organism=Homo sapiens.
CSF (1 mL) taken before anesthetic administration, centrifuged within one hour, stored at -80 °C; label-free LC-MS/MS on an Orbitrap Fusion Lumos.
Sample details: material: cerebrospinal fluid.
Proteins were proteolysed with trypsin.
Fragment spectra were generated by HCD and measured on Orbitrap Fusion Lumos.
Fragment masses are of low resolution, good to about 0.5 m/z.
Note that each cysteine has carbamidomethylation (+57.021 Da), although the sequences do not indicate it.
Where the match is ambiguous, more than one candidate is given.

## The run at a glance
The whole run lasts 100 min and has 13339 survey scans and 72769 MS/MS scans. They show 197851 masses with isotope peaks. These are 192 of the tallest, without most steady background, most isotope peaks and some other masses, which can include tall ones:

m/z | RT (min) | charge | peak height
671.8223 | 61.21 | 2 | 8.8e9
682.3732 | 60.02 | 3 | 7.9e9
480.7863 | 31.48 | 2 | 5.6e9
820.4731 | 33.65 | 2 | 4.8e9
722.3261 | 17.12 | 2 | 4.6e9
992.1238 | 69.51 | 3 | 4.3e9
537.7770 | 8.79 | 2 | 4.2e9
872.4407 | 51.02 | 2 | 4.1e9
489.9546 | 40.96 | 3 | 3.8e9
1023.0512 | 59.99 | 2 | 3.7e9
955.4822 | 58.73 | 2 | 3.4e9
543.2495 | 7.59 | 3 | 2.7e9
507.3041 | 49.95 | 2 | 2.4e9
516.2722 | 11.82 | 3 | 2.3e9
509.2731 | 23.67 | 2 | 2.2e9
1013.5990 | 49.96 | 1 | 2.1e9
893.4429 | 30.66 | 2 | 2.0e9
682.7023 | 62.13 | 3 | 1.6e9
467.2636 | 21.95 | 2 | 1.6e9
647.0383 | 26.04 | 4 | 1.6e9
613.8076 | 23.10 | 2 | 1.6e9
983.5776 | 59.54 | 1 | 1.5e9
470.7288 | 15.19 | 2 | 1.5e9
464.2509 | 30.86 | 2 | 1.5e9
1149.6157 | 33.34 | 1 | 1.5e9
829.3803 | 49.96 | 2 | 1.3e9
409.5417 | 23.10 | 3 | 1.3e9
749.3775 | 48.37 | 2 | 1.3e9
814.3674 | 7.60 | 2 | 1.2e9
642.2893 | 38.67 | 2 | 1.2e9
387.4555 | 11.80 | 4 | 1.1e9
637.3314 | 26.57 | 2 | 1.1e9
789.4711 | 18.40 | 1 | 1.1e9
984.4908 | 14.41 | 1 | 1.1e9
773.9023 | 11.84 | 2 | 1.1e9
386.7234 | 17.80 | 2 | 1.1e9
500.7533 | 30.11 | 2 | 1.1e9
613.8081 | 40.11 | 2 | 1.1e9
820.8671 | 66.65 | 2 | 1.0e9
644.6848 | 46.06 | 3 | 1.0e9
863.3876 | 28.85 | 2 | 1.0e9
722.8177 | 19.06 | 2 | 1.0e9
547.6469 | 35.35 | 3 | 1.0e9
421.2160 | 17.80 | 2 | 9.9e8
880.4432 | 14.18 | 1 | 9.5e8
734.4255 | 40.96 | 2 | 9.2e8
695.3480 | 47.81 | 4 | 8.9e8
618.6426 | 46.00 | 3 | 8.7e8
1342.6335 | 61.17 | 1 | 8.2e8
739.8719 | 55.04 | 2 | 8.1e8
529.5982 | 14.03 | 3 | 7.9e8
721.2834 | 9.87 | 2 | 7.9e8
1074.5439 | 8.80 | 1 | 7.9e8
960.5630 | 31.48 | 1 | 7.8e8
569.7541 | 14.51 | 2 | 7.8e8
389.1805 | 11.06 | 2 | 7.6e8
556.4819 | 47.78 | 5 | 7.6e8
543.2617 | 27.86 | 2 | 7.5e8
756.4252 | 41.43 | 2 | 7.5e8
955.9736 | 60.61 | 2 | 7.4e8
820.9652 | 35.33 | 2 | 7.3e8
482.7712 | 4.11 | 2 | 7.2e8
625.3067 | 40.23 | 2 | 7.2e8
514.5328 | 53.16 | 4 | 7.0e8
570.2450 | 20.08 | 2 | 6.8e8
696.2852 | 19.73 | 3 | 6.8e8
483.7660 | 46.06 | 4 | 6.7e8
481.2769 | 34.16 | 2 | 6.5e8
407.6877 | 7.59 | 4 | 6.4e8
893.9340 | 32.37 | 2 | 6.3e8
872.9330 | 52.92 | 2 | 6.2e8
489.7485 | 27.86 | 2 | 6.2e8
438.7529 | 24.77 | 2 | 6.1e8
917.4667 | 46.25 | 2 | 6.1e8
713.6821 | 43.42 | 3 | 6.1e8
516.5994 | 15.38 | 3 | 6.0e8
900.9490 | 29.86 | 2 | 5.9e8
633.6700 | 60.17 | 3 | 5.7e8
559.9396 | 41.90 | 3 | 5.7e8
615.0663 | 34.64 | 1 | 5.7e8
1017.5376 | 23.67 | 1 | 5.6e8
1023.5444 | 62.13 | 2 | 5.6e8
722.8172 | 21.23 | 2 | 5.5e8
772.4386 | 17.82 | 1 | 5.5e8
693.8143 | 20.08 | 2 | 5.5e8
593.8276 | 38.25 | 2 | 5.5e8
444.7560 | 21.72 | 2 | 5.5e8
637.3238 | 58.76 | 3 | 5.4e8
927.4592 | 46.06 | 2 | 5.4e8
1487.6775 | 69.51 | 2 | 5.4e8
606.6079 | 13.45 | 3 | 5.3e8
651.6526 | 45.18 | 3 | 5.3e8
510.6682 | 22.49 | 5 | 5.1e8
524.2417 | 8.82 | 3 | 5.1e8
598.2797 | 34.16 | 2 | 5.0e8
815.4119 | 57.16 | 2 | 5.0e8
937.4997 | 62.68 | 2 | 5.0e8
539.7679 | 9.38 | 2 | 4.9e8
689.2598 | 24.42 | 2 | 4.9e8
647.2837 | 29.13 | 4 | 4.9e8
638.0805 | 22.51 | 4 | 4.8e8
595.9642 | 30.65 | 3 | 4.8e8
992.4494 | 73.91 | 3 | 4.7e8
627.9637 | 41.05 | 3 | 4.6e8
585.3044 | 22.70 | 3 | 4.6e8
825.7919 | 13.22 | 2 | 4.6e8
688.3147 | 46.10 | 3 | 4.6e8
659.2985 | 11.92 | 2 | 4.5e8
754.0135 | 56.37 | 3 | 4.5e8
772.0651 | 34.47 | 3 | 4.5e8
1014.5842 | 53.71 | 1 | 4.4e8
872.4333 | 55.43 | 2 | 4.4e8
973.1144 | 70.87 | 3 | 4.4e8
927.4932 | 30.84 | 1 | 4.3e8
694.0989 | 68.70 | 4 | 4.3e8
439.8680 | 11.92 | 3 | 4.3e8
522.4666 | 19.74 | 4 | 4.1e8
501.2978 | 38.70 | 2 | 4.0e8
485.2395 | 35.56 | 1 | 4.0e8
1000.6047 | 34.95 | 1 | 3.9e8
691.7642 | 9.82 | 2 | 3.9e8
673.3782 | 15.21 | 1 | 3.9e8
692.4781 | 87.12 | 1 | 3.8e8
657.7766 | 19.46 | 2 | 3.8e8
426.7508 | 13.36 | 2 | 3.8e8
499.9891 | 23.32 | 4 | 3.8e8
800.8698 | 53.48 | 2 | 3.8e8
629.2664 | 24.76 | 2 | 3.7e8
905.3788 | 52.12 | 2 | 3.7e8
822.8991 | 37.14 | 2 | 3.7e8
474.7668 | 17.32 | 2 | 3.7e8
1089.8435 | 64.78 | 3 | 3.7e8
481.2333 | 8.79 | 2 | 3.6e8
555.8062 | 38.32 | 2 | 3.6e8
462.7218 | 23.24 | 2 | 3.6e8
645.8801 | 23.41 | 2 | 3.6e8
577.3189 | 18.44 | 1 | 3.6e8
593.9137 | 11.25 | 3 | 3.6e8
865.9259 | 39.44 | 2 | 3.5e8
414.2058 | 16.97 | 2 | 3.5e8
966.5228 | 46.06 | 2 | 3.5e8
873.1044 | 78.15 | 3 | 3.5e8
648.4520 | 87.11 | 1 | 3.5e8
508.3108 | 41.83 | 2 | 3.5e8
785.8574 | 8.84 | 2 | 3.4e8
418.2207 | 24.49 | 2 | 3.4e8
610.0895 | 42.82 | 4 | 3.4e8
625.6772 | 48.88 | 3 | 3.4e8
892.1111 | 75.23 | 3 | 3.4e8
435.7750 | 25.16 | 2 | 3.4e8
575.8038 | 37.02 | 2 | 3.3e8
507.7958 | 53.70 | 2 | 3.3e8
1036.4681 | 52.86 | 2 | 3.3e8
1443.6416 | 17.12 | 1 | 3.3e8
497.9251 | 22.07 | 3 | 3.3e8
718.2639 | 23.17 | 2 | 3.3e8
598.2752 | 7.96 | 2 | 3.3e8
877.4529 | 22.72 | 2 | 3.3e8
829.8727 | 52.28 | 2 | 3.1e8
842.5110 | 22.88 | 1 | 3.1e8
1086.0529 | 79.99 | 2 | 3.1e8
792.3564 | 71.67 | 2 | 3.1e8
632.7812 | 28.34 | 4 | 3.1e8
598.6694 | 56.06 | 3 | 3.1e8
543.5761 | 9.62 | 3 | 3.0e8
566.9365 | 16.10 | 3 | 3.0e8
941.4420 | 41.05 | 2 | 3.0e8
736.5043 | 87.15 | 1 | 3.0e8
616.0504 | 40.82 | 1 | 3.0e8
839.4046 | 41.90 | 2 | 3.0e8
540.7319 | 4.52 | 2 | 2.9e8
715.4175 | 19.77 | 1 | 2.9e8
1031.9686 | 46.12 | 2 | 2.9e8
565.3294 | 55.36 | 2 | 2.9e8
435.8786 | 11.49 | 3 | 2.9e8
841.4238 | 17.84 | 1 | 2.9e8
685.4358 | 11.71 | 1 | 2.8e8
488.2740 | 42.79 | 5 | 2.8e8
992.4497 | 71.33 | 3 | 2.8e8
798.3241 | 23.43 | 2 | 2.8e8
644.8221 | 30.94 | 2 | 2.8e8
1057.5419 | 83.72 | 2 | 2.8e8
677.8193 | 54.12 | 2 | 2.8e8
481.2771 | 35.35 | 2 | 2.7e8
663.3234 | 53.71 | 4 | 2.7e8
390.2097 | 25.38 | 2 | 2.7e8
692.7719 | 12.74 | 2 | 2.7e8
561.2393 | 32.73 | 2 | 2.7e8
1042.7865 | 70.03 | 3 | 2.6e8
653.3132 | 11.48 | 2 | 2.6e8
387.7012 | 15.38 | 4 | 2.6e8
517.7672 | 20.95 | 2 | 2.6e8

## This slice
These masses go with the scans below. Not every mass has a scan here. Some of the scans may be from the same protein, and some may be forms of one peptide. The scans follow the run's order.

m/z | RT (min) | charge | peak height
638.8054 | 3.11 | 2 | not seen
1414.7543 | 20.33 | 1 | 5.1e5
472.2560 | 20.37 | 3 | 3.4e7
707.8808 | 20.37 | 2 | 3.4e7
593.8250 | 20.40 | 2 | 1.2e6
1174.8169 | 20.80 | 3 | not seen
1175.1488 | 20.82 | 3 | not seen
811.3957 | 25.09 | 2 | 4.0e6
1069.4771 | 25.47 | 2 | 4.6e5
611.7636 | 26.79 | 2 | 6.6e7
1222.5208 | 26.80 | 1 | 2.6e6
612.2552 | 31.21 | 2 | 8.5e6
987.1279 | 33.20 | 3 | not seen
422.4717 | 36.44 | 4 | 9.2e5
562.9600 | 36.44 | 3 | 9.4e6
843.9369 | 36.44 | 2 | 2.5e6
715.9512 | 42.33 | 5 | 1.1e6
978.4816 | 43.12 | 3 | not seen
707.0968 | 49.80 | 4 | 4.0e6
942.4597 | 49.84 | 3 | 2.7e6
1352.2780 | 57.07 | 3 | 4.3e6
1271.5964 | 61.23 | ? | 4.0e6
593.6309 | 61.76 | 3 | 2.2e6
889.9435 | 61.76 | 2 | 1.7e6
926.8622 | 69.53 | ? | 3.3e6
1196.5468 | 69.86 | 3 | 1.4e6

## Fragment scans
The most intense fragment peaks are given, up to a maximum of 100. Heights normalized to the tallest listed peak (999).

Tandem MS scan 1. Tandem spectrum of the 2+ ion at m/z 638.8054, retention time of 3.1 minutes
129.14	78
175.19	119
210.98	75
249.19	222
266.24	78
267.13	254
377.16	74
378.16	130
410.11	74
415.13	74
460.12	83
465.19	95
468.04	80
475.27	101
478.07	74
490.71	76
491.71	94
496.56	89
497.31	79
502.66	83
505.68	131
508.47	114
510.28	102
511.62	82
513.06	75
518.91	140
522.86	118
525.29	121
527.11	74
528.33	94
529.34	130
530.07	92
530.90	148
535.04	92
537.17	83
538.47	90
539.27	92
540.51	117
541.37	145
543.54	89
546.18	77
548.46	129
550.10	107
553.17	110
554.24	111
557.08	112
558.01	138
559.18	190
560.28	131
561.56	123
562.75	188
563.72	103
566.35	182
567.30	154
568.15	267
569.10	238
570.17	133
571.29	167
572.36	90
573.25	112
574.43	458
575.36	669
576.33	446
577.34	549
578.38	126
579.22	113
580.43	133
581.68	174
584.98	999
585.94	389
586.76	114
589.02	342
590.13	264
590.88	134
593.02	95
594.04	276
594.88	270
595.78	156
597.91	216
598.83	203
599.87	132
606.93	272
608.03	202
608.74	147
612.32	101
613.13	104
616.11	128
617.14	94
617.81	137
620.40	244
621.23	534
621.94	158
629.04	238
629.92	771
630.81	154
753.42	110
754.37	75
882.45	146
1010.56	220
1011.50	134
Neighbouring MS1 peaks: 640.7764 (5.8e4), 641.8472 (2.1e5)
Proposed peptide: EHQEALHQQ[+0.9840]R (confidence 0.55); EHQEALHQ[+0.9840]QR (confidence 0.35)
Explained peaks (first sequence):
629.92	precursor-18^2
574.43	y9^2
267.13	b2
249.19	b2-18
1010.56	y8
882.45	y7
1011.50	y8 13C
378.16	b3-17
175.19	y1
753.42	y6
415.13	y3-17

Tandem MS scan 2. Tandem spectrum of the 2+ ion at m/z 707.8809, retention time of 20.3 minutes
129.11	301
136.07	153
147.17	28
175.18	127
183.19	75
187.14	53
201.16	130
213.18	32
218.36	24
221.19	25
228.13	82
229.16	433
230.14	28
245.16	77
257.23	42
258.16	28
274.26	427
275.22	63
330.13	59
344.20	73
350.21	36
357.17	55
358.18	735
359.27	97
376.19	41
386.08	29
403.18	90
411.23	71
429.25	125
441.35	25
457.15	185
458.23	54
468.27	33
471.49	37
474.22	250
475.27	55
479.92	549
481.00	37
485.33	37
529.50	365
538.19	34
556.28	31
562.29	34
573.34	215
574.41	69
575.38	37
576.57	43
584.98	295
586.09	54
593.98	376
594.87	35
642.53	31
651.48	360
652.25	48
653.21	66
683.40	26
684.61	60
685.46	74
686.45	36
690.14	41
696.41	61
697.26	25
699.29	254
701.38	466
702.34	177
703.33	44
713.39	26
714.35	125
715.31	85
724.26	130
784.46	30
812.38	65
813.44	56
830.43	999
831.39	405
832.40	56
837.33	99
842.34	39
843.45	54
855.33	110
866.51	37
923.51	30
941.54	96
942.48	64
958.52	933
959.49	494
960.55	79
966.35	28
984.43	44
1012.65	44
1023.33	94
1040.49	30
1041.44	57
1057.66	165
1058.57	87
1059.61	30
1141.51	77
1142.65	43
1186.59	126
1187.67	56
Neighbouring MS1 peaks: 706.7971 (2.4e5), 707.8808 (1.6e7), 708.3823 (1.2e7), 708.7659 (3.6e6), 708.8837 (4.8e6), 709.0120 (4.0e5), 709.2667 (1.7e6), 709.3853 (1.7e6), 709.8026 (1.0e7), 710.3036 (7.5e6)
Proposed peptide: LDEVKEQVAEVR (confidence 0.99)
Explained peaks:
830.43	y7
958.52	y8
358.18	b3
479.92	y8^2
959.49	y8 13C
701.38	y6
229.16	b2
274.26	y2
831.39	y7 13C
593.98	y10^2
529.50	y9^2
651.48	y11^2
584.98	y10-18^2
474.22	y4
573.34	y5
457.15	b4
702.34	y6 13C
1057.66	y9
201.16	a2
175.18	y1
1186.59	y10
429.25	a4
714.35	b6
359.27	b3 13C
941.54	b8 or y8-17
403.18	y3
1058.57	y9 13C
1141.51	b10
574.41	y5 13C
812.38	y7-18
696.41	b6-18
330.13	a3
1187.67	y10 13C
475.27	y4 13C
458.23	b4 13C
1012.65	b9
1142.65	b10 13C
257.23	y2-17
842.34	b7
556.28	y5-17
923.51	b8-18
683.40	y6-18

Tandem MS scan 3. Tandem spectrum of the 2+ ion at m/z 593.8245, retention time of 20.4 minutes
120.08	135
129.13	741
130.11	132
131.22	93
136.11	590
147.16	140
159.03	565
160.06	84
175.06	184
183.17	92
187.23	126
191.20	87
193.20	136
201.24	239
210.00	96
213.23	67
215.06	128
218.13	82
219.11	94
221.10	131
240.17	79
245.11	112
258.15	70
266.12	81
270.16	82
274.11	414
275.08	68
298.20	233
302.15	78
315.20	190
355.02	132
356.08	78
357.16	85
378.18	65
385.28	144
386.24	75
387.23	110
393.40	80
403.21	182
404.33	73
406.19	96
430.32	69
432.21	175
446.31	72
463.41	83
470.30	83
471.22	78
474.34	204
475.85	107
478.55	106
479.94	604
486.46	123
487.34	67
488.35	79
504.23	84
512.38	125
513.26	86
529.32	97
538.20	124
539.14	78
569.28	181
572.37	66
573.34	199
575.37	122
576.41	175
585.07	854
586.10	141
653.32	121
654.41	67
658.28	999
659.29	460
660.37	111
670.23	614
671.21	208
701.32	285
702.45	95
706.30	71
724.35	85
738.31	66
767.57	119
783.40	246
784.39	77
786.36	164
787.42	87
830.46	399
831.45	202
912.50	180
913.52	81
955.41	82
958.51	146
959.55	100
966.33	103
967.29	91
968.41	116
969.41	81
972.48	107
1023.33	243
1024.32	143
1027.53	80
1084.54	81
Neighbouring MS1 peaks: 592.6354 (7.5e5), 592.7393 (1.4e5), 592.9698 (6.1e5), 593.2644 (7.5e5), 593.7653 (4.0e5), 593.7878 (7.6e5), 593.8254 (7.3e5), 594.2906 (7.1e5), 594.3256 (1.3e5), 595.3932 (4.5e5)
Against scan 2, this peptide measures about 228.11 Da lighter. The peaks in common include scan 2's y3, y4, y5, y6, y7, y8, y8^2 and y9^2. Moved by the same mass: scan 2's b9 to 784.39 (b7 here).
Proposed peptide: EVKEQVAEVR (confidence 0.99)
Explained peaks:
585.07	precursor-18^2
479.94	y8^2
274.11	y2
830.46	y7
701.32	y6
474.34	y4
831.45	y7 13C
573.34	y5
175.06	y1
403.21	y3
958.51	y8
959.55	y8 13C
529.32	y9^2
702.45	y6 13C
357.16	b3
784.39	b7

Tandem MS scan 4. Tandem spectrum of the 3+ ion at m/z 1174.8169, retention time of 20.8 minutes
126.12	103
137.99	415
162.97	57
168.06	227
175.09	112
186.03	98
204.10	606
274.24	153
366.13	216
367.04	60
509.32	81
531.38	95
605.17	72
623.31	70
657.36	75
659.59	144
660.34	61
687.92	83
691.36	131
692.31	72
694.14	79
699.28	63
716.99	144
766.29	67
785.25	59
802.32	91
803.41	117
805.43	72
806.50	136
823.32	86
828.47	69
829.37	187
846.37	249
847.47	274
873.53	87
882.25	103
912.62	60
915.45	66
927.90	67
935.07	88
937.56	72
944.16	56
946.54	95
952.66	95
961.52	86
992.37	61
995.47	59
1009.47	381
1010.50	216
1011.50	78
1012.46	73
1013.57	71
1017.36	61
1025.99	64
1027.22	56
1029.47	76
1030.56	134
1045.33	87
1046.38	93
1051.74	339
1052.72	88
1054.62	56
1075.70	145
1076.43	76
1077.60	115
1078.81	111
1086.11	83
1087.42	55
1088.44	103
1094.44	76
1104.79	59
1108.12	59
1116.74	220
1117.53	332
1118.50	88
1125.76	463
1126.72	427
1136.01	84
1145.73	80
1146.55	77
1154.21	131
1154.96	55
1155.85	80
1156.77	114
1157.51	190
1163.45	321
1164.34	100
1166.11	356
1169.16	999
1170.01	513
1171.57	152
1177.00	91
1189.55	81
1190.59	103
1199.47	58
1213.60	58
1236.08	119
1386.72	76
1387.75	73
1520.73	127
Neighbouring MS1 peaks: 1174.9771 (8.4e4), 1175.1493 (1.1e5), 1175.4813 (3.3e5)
Proposed peptide: ELEHNAEETYGENDENTDDKNNDGEEQEVR (confidence 0.99)
Explained peaks:
1169.16	precursor-18^3
1125.76	y19^2
137.99	y2^2
846.37	y7
829.37	y7-17
274.24	y2
1171.57	y10-18
1075.70	y9
716.99	y12^2
659.59	y11^2
1154.21	y20^2
175.09	y1
882.25	y15^2
531.38	y4
946.54	y16^2
1046.38	b18^2
961.52	y8
823.32	b7
509.32	b4
1189.55	y10
805.43	b7-18
623.31	b5
828.47	y7-18
660.34	y5
1199.47	b10-17

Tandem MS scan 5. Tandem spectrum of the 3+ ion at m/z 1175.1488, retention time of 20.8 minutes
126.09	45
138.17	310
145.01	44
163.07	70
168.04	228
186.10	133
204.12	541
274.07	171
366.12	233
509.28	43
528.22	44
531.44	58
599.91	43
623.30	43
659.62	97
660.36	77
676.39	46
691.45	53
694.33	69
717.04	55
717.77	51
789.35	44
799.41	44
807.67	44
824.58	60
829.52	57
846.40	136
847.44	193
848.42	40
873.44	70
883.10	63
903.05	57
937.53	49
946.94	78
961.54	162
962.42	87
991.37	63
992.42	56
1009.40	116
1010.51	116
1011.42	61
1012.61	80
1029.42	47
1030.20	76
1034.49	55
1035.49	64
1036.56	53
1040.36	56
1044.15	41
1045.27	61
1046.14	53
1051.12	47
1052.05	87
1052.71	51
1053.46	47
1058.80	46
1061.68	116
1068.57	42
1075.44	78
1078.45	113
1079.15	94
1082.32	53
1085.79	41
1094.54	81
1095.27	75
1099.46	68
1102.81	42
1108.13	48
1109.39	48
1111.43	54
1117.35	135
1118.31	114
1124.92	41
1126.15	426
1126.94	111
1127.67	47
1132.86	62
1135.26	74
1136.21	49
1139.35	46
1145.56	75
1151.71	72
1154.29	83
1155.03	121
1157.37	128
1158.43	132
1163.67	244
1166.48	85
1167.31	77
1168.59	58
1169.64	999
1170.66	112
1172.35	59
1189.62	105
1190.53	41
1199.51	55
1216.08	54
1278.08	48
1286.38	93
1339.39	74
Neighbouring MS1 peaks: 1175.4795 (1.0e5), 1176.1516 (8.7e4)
Proposed peptide: ELEHNAEETYGENDENTDDKNNDGEEQEVR with an M+1 precursor (confidence 0.45); ELEHNAEETYGENDEN[+0.9840]TDDKNNDGEEQEVR (confidence 0.20); ELEHNAEETYGENDENTDDKN[+0.9840]NDGEEQEVR (confidence 0.15); none of these (confidence 0.20)
Explained peaks (first sequence):
274.07	y2
961.54	y8
846.40	y7
1158.43	b20-18^2
1189.62	y10
659.62	y11^2
1286.38	y22^2
1052.05	y18-18^2
962.42	y8 13C
1154.29	y20^2
1094.54	b19-18^2 or y28^3
1075.44	y9
660.36	y5
694.33	b6
1035.49	b9-18
531.44	y4
1199.51	b10-17
1053.46	b9
676.39	b6-18
789.35	y6
623.30	b5
509.28	b4
1190.53	y10 13C

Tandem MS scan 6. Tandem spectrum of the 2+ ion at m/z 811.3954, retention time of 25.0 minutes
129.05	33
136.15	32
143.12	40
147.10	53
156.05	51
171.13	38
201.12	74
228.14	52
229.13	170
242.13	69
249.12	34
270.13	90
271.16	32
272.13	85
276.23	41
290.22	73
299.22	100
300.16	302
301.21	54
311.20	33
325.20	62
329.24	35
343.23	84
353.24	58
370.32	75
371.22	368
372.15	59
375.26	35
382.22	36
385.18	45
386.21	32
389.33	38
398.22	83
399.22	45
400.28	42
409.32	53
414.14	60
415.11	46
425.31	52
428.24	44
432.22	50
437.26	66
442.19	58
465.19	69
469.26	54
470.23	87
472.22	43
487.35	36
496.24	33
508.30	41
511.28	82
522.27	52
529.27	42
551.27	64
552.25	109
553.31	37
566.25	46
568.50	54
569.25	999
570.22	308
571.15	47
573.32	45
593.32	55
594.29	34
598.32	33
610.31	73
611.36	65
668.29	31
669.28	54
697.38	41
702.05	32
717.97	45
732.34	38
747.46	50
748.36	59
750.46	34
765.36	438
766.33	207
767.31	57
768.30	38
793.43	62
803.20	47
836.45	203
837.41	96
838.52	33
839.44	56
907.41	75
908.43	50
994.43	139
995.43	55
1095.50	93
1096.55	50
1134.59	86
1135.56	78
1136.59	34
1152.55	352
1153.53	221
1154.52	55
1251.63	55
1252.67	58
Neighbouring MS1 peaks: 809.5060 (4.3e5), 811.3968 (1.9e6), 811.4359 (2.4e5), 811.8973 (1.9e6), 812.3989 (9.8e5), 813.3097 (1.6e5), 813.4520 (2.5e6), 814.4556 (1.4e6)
Proposed peptide: VQ[+0.9840]AAVGTSAAPVPSDNH (confidence 0.98)
Explained peaks:
569.25	y5
765.36	y7
371.22	b4
1152.55	y12
570.22	y5 13C
300.16	b3
1153.53	y12 13C
766.33	y7 13C
836.45	y8
229.13	b2
994.43	y10
552.25	y5-17
837.41	y8 13C
1095.50	y11
270.13	y2
470.23	b5
1134.59	y12-18
272.13	a3
343.23	a4
907.41	y9
201.12	a2
610.31	b7-18
551.27	y5-18
748.36	y7-17
372.15	b4 13C
353.24	b4-18
442.19	a5
839.44	b10-18
995.43	y10 13C
1251.63	y13
156.05	y1
908.43	y9 13C
1096.55	y11 13C
385.18	y3
472.22	y4
553.31	y5-17 13C
668.29	y6

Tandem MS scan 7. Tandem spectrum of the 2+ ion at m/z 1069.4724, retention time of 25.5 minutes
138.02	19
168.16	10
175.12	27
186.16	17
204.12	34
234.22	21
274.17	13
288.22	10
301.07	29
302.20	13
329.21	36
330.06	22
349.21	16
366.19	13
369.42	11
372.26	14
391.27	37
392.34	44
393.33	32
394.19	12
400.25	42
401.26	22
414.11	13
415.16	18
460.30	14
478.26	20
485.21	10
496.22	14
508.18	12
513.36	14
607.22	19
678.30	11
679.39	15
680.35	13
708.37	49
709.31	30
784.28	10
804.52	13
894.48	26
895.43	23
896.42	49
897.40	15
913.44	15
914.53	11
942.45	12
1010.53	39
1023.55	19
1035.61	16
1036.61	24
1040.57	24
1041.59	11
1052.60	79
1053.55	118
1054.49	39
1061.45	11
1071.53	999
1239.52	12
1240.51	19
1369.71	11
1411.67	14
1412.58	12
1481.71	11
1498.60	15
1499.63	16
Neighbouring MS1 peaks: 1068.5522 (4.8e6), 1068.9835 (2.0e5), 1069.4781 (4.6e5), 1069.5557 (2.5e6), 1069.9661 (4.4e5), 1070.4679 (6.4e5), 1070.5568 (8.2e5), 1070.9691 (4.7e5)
Proposed peptide: VDNALQSGNSQ[+0.9840]ESVTEQ[+0.9840]DSK (confidence 0.65); VDNALQ[+0.9840]SGNSQESVTEQ[+0.9840]DSK (confidence 0.10); VDNALQSGN[+0.9840]SQESVTEQ[+0.9840]DSK (confidence 0.10); none of these (confidence 0.15)
Explained peaks (first sequence):
708.37	y6
896.42	y17-18^2
400.25	b4
329.21	b3
301.07	a3
894.48	y8
234.22	y2
1023.55	y9

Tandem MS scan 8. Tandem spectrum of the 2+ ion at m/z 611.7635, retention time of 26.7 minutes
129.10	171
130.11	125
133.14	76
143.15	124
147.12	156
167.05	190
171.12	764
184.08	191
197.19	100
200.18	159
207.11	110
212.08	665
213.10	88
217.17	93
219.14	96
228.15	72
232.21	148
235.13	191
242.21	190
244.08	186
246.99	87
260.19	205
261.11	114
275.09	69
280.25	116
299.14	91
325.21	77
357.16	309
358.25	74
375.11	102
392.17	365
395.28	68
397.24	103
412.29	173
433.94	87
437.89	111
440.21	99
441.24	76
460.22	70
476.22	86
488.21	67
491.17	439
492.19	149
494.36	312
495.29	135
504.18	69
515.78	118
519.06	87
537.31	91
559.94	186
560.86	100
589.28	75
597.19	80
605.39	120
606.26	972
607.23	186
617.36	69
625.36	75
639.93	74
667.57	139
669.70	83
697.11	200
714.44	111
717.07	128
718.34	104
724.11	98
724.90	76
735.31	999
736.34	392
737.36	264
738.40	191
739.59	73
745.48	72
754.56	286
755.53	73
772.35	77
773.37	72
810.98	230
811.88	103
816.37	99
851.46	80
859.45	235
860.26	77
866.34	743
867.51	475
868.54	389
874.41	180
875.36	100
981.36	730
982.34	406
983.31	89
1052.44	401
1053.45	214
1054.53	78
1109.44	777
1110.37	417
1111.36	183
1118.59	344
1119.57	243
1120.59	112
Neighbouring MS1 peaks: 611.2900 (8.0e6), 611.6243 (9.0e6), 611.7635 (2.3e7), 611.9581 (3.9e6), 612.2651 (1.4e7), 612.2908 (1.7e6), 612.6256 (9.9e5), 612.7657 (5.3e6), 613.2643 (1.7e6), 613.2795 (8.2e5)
Proposed peptide: LGADMEDVCGR (confidence 0.99)
Explained peaks:
735.31	y6
606.26	y5
1109.44	y10
171.12	b2
866.34	y7
981.36	y8
867.51	y7 13C
491.17	y4 or y8^2
1110.37	y10 13C
982.34	y8 13C
1052.44	y9
736.34	y6 13C
392.17	y3
357.16	b4
1053.45	y9 13C
242.21	b3
607.23	y5 13C
232.21	y2
143.15	a2
375.11	y3-17
358.25	b4 13C
460.22	a5
617.36	b6
488.21	b5

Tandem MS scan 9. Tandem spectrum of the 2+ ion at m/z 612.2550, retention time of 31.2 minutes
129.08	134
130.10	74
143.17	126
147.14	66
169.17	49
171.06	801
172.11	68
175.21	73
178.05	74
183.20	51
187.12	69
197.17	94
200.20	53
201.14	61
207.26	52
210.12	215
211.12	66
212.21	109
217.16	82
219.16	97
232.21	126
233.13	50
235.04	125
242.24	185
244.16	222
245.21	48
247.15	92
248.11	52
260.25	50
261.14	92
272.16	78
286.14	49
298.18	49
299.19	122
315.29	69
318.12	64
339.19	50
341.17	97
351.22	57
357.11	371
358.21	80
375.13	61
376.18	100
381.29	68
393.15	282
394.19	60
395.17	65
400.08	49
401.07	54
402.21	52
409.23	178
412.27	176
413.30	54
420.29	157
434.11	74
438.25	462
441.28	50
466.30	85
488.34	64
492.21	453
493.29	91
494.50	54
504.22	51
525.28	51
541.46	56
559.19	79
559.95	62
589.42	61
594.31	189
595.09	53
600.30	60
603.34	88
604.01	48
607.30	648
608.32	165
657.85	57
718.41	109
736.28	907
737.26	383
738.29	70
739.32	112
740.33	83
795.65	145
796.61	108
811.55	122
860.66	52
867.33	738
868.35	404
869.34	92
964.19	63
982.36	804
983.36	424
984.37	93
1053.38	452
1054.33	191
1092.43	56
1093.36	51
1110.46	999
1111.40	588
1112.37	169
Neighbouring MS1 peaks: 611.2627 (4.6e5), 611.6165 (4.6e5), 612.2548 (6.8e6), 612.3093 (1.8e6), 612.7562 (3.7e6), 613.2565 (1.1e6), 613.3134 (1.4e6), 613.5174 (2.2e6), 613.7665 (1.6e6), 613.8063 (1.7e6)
Proposed peptide: none found

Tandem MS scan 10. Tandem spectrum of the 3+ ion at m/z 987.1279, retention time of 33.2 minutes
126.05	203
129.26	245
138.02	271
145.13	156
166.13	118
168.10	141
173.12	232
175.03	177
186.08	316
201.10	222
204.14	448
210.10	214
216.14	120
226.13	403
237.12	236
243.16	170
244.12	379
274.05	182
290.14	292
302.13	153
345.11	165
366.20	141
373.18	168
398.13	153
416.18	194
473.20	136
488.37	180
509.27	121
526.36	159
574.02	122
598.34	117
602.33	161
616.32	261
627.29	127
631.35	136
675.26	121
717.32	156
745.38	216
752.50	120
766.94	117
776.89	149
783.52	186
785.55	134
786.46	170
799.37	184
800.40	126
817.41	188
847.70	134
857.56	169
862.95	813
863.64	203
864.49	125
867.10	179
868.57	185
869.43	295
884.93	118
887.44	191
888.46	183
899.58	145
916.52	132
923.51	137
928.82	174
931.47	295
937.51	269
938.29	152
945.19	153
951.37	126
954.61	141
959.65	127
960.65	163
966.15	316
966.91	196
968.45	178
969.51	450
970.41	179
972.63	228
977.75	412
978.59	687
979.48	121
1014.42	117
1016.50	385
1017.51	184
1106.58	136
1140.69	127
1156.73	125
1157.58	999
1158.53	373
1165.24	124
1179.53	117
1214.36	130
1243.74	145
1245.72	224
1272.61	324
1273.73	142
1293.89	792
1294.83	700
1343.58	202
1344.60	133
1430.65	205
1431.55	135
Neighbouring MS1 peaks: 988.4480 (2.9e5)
Proposed peptide: ATAQ[+0.9840]PPTETGESSQAEENIEAVDETKPK with an M+1 precursor (confidence 0.55); ATAQPPTETGESSQ[+0.9840]AEENIEAVDETKPK with an M+1 precursor (confidence 0.30); ATAQ[+0.9840]PPTETGESSQ[+0.9840]AEENIEAVDETKPK (confidence 0.05)
Explained peaks (first sequence):
862.95	y24^3
1293.89	y24^2
226.13	y2-18 or b3-18
1016.50	y9
244.12	y2 or b3
869.43	y8-18
173.12	b2
887.44	y8
1017.51	y9 13C
799.37	y7-17
373.18	b4
602.33	y5
717.32	y6
145.13	a2
1243.74	y11 or b24^2
473.20	y4
216.14	a3

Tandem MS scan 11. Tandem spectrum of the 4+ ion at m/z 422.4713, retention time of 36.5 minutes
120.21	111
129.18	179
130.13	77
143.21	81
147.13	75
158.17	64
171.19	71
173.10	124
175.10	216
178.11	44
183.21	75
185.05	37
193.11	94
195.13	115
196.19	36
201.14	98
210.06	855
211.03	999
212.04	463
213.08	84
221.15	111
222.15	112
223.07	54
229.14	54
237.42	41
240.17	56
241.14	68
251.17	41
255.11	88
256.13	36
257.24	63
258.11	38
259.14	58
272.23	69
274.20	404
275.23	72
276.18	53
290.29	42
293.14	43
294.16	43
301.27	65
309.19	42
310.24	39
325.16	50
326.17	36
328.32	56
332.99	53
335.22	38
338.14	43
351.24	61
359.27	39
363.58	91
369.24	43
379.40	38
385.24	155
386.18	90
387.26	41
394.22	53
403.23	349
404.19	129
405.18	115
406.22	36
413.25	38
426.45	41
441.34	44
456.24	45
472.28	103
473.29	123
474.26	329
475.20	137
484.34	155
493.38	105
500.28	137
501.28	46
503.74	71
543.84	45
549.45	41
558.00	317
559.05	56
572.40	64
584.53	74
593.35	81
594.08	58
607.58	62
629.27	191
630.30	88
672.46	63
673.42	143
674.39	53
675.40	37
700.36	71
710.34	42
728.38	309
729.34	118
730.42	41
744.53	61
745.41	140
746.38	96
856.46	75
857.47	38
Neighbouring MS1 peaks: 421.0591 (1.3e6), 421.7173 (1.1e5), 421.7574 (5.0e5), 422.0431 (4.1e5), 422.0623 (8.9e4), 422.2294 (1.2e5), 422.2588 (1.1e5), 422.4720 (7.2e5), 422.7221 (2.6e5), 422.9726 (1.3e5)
Against scan 2, this peptide measures about 272.11 Da heavier. Shared peaks include that scan's y1, y2, y3 and y4.
Proposed peptide: DRLDEVKEQ[+0.9840]VAEVR (confidence 0.95)
Explained peaks:
274.20	y2
403.23	y3
474.26	y4
558.00	b9^2
728.38	b6
175.10	y1
629.27	b5
385.24	b3
484.34	b8-18^2
475.20	y4 13C
500.28	b4
404.19	y3 13C
729.34	b6 13C
493.38	b8^2
193.11	b3^2
630.30	b5 13C
255.11	b2-17
856.46	b7
272.23	b2
501.28	b4 13C
456.24	y4-18
710.34	b6-18
857.47	b7 13C

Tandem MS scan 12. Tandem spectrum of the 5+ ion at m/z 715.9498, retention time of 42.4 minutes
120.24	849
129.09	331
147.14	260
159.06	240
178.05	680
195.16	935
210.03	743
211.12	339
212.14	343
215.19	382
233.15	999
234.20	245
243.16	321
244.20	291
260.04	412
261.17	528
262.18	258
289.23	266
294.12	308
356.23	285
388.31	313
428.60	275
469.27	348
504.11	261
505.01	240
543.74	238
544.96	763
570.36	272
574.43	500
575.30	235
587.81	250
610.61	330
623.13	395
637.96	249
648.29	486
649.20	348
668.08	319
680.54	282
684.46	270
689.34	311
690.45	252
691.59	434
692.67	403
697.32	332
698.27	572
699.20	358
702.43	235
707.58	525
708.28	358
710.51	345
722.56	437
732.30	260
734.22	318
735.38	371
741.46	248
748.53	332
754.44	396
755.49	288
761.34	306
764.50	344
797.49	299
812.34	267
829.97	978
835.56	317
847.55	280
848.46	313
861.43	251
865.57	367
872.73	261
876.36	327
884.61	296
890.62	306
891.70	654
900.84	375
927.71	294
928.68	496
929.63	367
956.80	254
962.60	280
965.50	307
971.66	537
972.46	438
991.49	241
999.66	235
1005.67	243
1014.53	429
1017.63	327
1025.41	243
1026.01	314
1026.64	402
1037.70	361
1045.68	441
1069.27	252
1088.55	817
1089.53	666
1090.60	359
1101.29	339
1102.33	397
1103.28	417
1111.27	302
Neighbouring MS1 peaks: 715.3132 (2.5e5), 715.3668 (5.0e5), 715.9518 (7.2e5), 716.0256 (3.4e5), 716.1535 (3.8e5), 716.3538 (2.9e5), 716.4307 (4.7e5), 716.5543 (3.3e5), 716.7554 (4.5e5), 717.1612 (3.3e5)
Proposed peptide: GHVGQDRVDFGQTEPHTVLFHEPGSSSVWVGGR with an M+1 precursor (confidence 0.85); none of these (confidence 0.15)
Explained peaks:
195.16	b2
120.24	immonium F
1088.55	y11
1089.53	y11 13C
574.43	y5
1037.70	b19^2
388.31	y4
294.12	b3
1111.27	b20^2
847.55	y8
812.34	b15^2
289.23	y3
587.81	b16^3
741.46	b20^3
1025.41	y19^2
991.49	y10
159.06	immonium W
575.30	y5 13C

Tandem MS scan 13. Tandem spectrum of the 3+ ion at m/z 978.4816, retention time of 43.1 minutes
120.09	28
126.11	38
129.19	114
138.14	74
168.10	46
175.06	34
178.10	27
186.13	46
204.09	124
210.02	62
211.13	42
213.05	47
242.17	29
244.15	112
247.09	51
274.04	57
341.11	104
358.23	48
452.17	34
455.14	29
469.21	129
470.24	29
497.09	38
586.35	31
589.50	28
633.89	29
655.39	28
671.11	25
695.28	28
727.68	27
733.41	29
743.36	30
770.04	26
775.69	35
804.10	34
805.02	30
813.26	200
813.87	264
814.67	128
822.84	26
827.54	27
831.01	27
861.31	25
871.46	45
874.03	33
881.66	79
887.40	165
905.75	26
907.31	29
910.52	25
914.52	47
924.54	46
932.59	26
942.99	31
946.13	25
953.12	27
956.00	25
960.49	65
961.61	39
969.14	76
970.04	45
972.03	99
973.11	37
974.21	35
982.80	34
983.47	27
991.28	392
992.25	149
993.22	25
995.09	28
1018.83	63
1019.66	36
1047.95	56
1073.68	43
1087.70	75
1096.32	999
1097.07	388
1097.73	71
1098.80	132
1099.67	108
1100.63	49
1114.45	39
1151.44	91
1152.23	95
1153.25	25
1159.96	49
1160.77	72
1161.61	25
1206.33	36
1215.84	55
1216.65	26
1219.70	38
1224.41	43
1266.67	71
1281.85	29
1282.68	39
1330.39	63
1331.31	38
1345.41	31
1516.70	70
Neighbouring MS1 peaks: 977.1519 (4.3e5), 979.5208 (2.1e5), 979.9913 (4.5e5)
Proposed peptide: CLPDQQ[+0.9840]PIPTETFQVADRHPEVAQR (confidence 0.30); CLPDQ[+0.9840]QPIPTETFQVADRHPEVAQR (confidence 0.25); CLPDQQPIPTETFQVADRHPEVAQ[+0.9840]R (confidence 0.10); CLPDQQPIPTETFQ[+0.9840]VADRHPEVAQR (confidence 0.10); none of these (confidence 0.25)
Explained peaks (first sequence):
1096.32	y19^2
991.28	y17^2
887.40	y23^3
469.21	y12^3 or b4-17
1151.44	b10
274.04	b2
175.06	y1
743.36	b6
120.09	immonium F
827.54	y14^2

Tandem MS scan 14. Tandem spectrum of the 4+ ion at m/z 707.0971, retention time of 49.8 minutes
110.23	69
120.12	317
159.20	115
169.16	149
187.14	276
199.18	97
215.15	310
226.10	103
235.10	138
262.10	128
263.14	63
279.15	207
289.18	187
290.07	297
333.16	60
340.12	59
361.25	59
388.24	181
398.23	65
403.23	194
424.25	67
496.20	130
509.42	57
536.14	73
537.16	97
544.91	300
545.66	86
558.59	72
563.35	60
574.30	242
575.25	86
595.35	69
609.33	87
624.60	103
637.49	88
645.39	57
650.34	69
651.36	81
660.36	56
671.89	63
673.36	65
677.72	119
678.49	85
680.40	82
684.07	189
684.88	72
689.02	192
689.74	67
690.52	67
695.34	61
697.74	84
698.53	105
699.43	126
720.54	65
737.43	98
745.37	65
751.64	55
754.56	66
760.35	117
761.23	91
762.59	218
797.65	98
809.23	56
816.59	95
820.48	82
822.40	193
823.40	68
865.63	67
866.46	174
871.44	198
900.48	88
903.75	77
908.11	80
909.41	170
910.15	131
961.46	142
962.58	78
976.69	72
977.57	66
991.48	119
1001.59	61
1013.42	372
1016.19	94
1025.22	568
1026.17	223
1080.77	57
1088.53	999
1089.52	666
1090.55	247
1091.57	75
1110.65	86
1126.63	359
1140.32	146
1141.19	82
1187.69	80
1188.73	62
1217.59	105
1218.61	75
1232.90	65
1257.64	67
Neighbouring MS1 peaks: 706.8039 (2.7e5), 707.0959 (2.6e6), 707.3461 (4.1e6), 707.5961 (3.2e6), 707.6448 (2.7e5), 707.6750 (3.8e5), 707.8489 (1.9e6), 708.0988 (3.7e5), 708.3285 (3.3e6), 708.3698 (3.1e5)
Proposed peptide: VDFGQTEPHTVLFHEPGSSSVWVGGR (confidence 0.99)
Explained peaks:
1088.53	y11
1025.22	y19^2
1126.63	b21^2
120.12	immonium F
215.15	b2
544.91	y11^2
187.14	a2
574.30	y5
871.44	y24^3
822.40	y23^3
289.18	y3
388.24	y4
1140.32	y21^2
991.48	y10
677.72	y13^2 or y19-18^3
760.35	y7 or b7-17
159.20	immonium W
1217.59	y12
1016.19	y19-18^2
609.33	y12^2
575.25	y5 13C
651.36	y18^3
908.11	y17^2
1218.61	y12 13C
976.69	y18^2
424.25	y8^2
673.36	y6

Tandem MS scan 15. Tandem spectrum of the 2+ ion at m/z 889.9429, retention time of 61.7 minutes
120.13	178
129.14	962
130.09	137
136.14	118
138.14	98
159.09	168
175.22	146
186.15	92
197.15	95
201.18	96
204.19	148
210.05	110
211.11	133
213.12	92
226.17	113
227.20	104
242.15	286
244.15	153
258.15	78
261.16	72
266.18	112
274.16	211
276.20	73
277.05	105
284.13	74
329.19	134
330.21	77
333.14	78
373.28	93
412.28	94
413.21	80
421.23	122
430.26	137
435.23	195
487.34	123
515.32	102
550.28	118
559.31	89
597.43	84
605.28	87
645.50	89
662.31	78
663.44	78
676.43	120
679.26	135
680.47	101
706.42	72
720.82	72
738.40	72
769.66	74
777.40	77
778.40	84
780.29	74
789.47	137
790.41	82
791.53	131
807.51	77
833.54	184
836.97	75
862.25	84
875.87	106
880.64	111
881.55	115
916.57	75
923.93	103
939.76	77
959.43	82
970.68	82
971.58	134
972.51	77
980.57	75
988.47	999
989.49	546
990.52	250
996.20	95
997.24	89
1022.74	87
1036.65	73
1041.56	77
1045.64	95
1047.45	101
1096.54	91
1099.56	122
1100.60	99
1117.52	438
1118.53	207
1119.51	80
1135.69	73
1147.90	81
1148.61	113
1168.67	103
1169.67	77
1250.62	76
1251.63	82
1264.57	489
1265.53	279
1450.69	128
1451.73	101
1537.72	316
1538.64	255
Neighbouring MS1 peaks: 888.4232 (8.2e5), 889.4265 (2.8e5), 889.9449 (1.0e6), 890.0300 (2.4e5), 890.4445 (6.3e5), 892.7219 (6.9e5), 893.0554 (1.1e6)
Proposed peptide: LKSWFEPLVEDMQ[+0.9840]R (confidence 0.98)
Explained peaks:
988.47	y8
989.49	y8 13C
1264.57	y10
1117.52	y9
1537.72	y12
242.15	b2
1265.53	y10 13C
1538.64	y12 13C
1118.53	y9 13C
435.23	y3
833.54	y13^2
120.13	immonium F
159.09	immonium W
175.22	y1
679.26	y5
329.19	b3
791.53	b6
1450.69	y11
487.34	a4
550.28	y4
515.32	b4
1451.73	y11 13C
559.31	y9^2
778.40	y6
662.31	b5
738.40	b12^2

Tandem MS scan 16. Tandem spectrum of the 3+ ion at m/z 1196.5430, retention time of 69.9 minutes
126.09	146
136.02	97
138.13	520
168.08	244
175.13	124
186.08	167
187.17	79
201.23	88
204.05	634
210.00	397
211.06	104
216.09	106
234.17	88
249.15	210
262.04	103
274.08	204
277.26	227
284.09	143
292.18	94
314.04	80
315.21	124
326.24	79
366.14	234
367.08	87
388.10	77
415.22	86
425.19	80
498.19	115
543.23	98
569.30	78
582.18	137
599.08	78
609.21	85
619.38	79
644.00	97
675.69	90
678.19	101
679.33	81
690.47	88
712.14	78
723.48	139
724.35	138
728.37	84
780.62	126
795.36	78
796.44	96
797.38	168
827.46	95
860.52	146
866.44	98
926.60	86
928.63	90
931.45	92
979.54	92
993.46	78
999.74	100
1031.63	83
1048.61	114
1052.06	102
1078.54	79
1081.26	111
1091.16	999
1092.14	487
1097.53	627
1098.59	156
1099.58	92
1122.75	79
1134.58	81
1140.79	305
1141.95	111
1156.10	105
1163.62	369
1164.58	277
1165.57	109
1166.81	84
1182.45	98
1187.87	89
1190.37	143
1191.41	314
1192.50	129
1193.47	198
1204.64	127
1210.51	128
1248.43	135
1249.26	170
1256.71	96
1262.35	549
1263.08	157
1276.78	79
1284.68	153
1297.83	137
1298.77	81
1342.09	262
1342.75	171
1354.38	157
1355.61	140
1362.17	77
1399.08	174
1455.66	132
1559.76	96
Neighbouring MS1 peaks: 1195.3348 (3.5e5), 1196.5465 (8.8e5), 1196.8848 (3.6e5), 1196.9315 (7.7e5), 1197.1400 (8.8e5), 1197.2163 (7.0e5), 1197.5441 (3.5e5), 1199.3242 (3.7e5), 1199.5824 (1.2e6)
Proposed peptide: LYVSSQWEVSQVPLDLCEVYGGGCHGCLMSR with an M+1 precursor (confidence 0.55); LYVSSQWEVSQ[+0.9840]VPLDLCEVYGGGCHGCLMSR (confidence 0.20); none of these (confidence 0.25)
Explained peaks (first sequence):
1091.16	y19^2
1191.41	y11
1140.79	y20^2
277.26	b2
249.15	a2
1354.38	y12
1190.37	precursor-18^3
1297.83	y23^2
1248.43	y22^2
1192.50	y11 13C
1204.64	y21^2
175.13	y1
262.04	y2
678.19	b6
866.44	b15^2
136.02	immonium Y
928.63	y16^2
619.38	y16^3
993.46	b8
1362.17	y24^2

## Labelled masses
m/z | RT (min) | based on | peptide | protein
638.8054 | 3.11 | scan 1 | EHQEALHQQ[+0.9840]R (site uncertain) | GOLIM4
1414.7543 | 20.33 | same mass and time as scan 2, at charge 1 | LDEVKEQVAEVR | APOE
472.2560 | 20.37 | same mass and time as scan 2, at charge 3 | LDEVKEQVAEVR | APOE
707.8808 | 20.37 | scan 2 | LDEVKEQVAEVR | APOE
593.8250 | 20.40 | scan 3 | EVKEQVAEVR | APOE
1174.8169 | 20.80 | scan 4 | ELEHNAEETYGENDENTDDKNNDGEEQEVR | GOLIM4
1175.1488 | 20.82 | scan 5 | ELEHNAEETYGENDENTDDKNNDGEEQEVR with an M+1 precursor (only a guess) | GOLIM4, if the peptide is right
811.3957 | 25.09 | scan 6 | VQ[+0.9840]AAVGTSAAPVPSDNH | APOE
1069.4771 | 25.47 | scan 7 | VDNALQSGNSQ[+0.9840]ESVTEQ[+0.9840]DSK (site uncertain) | Immunoglobulin kappa light chain (P0DOX7) (or a close relative)
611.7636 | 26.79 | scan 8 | LGADMEDVCGR | APOE
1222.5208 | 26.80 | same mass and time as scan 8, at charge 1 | LGADMEDVCGR | APOE
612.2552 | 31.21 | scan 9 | unknown | -
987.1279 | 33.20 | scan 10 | ATAQ[+0.9840]PPTETGESSQAEENIEAVDETKPK with an M+1 precursor (uncertain) | GAP43
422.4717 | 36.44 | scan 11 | DRLDEVKEQ[+0.9840]VAEVR | APOE
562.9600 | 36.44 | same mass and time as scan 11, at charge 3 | DRLDEVKEQ[+0.9840]VAEVR | APOE
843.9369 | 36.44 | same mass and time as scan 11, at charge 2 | DRLDEVKEQ[+0.9840]VAEVR | APOE
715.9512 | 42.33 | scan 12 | GHVGQDRVDFGQTEPHTVLFHEPGSSSVWVGGR with an M+1 precursor | SEMA7A
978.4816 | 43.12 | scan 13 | CLPDQQ[+0.9840]PIPTETFQVADRHPEVAQR (only a guess) | SEMA7A, if the peptide is right
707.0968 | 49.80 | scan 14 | VDFGQTEPHTVLFHEPGSSSVWVGGR | SEMA7A
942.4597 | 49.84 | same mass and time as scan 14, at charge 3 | VDFGQTEPHTVLFHEPGSSSVWVGGR | SEMA7A
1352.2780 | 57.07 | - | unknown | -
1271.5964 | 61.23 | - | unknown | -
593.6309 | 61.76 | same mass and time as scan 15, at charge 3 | LKSWFEPLVEDMQ[+0.9840]R | APOE
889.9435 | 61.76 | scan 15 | LKSWFEPLVEDMQ[+0.9840]R | APOE
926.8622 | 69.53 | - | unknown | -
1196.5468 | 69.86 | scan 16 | LYVSSQWEVSQVPLDLCEVYGGGCHGCLMSR with an M+1 precursor (uncertain) | SEMA7A, if the peptide is right

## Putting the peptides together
- Scans 1 and 4: 2 peptides of Golgi integral membrane protein 4 (GOLIM4, O00461). These scans cover residues 429-438 and 632-661 of its 696 residues. Scan 5 may belong here too.
- Scans 2, 3, 6, 8, 11 and 15: 6 peptides of Apolipoprotein E (APOE, P02649). These scans cover residues 122-132, 245-258, 279-292 and 301-317 of its 317 residues.
- Scans 12 and 14: 2 peptides of Semaphorin-7A (SEMA7A, O75326). These scans cover residues 60-92 of its 666 residues. Scans 13 and 16 may belong here too.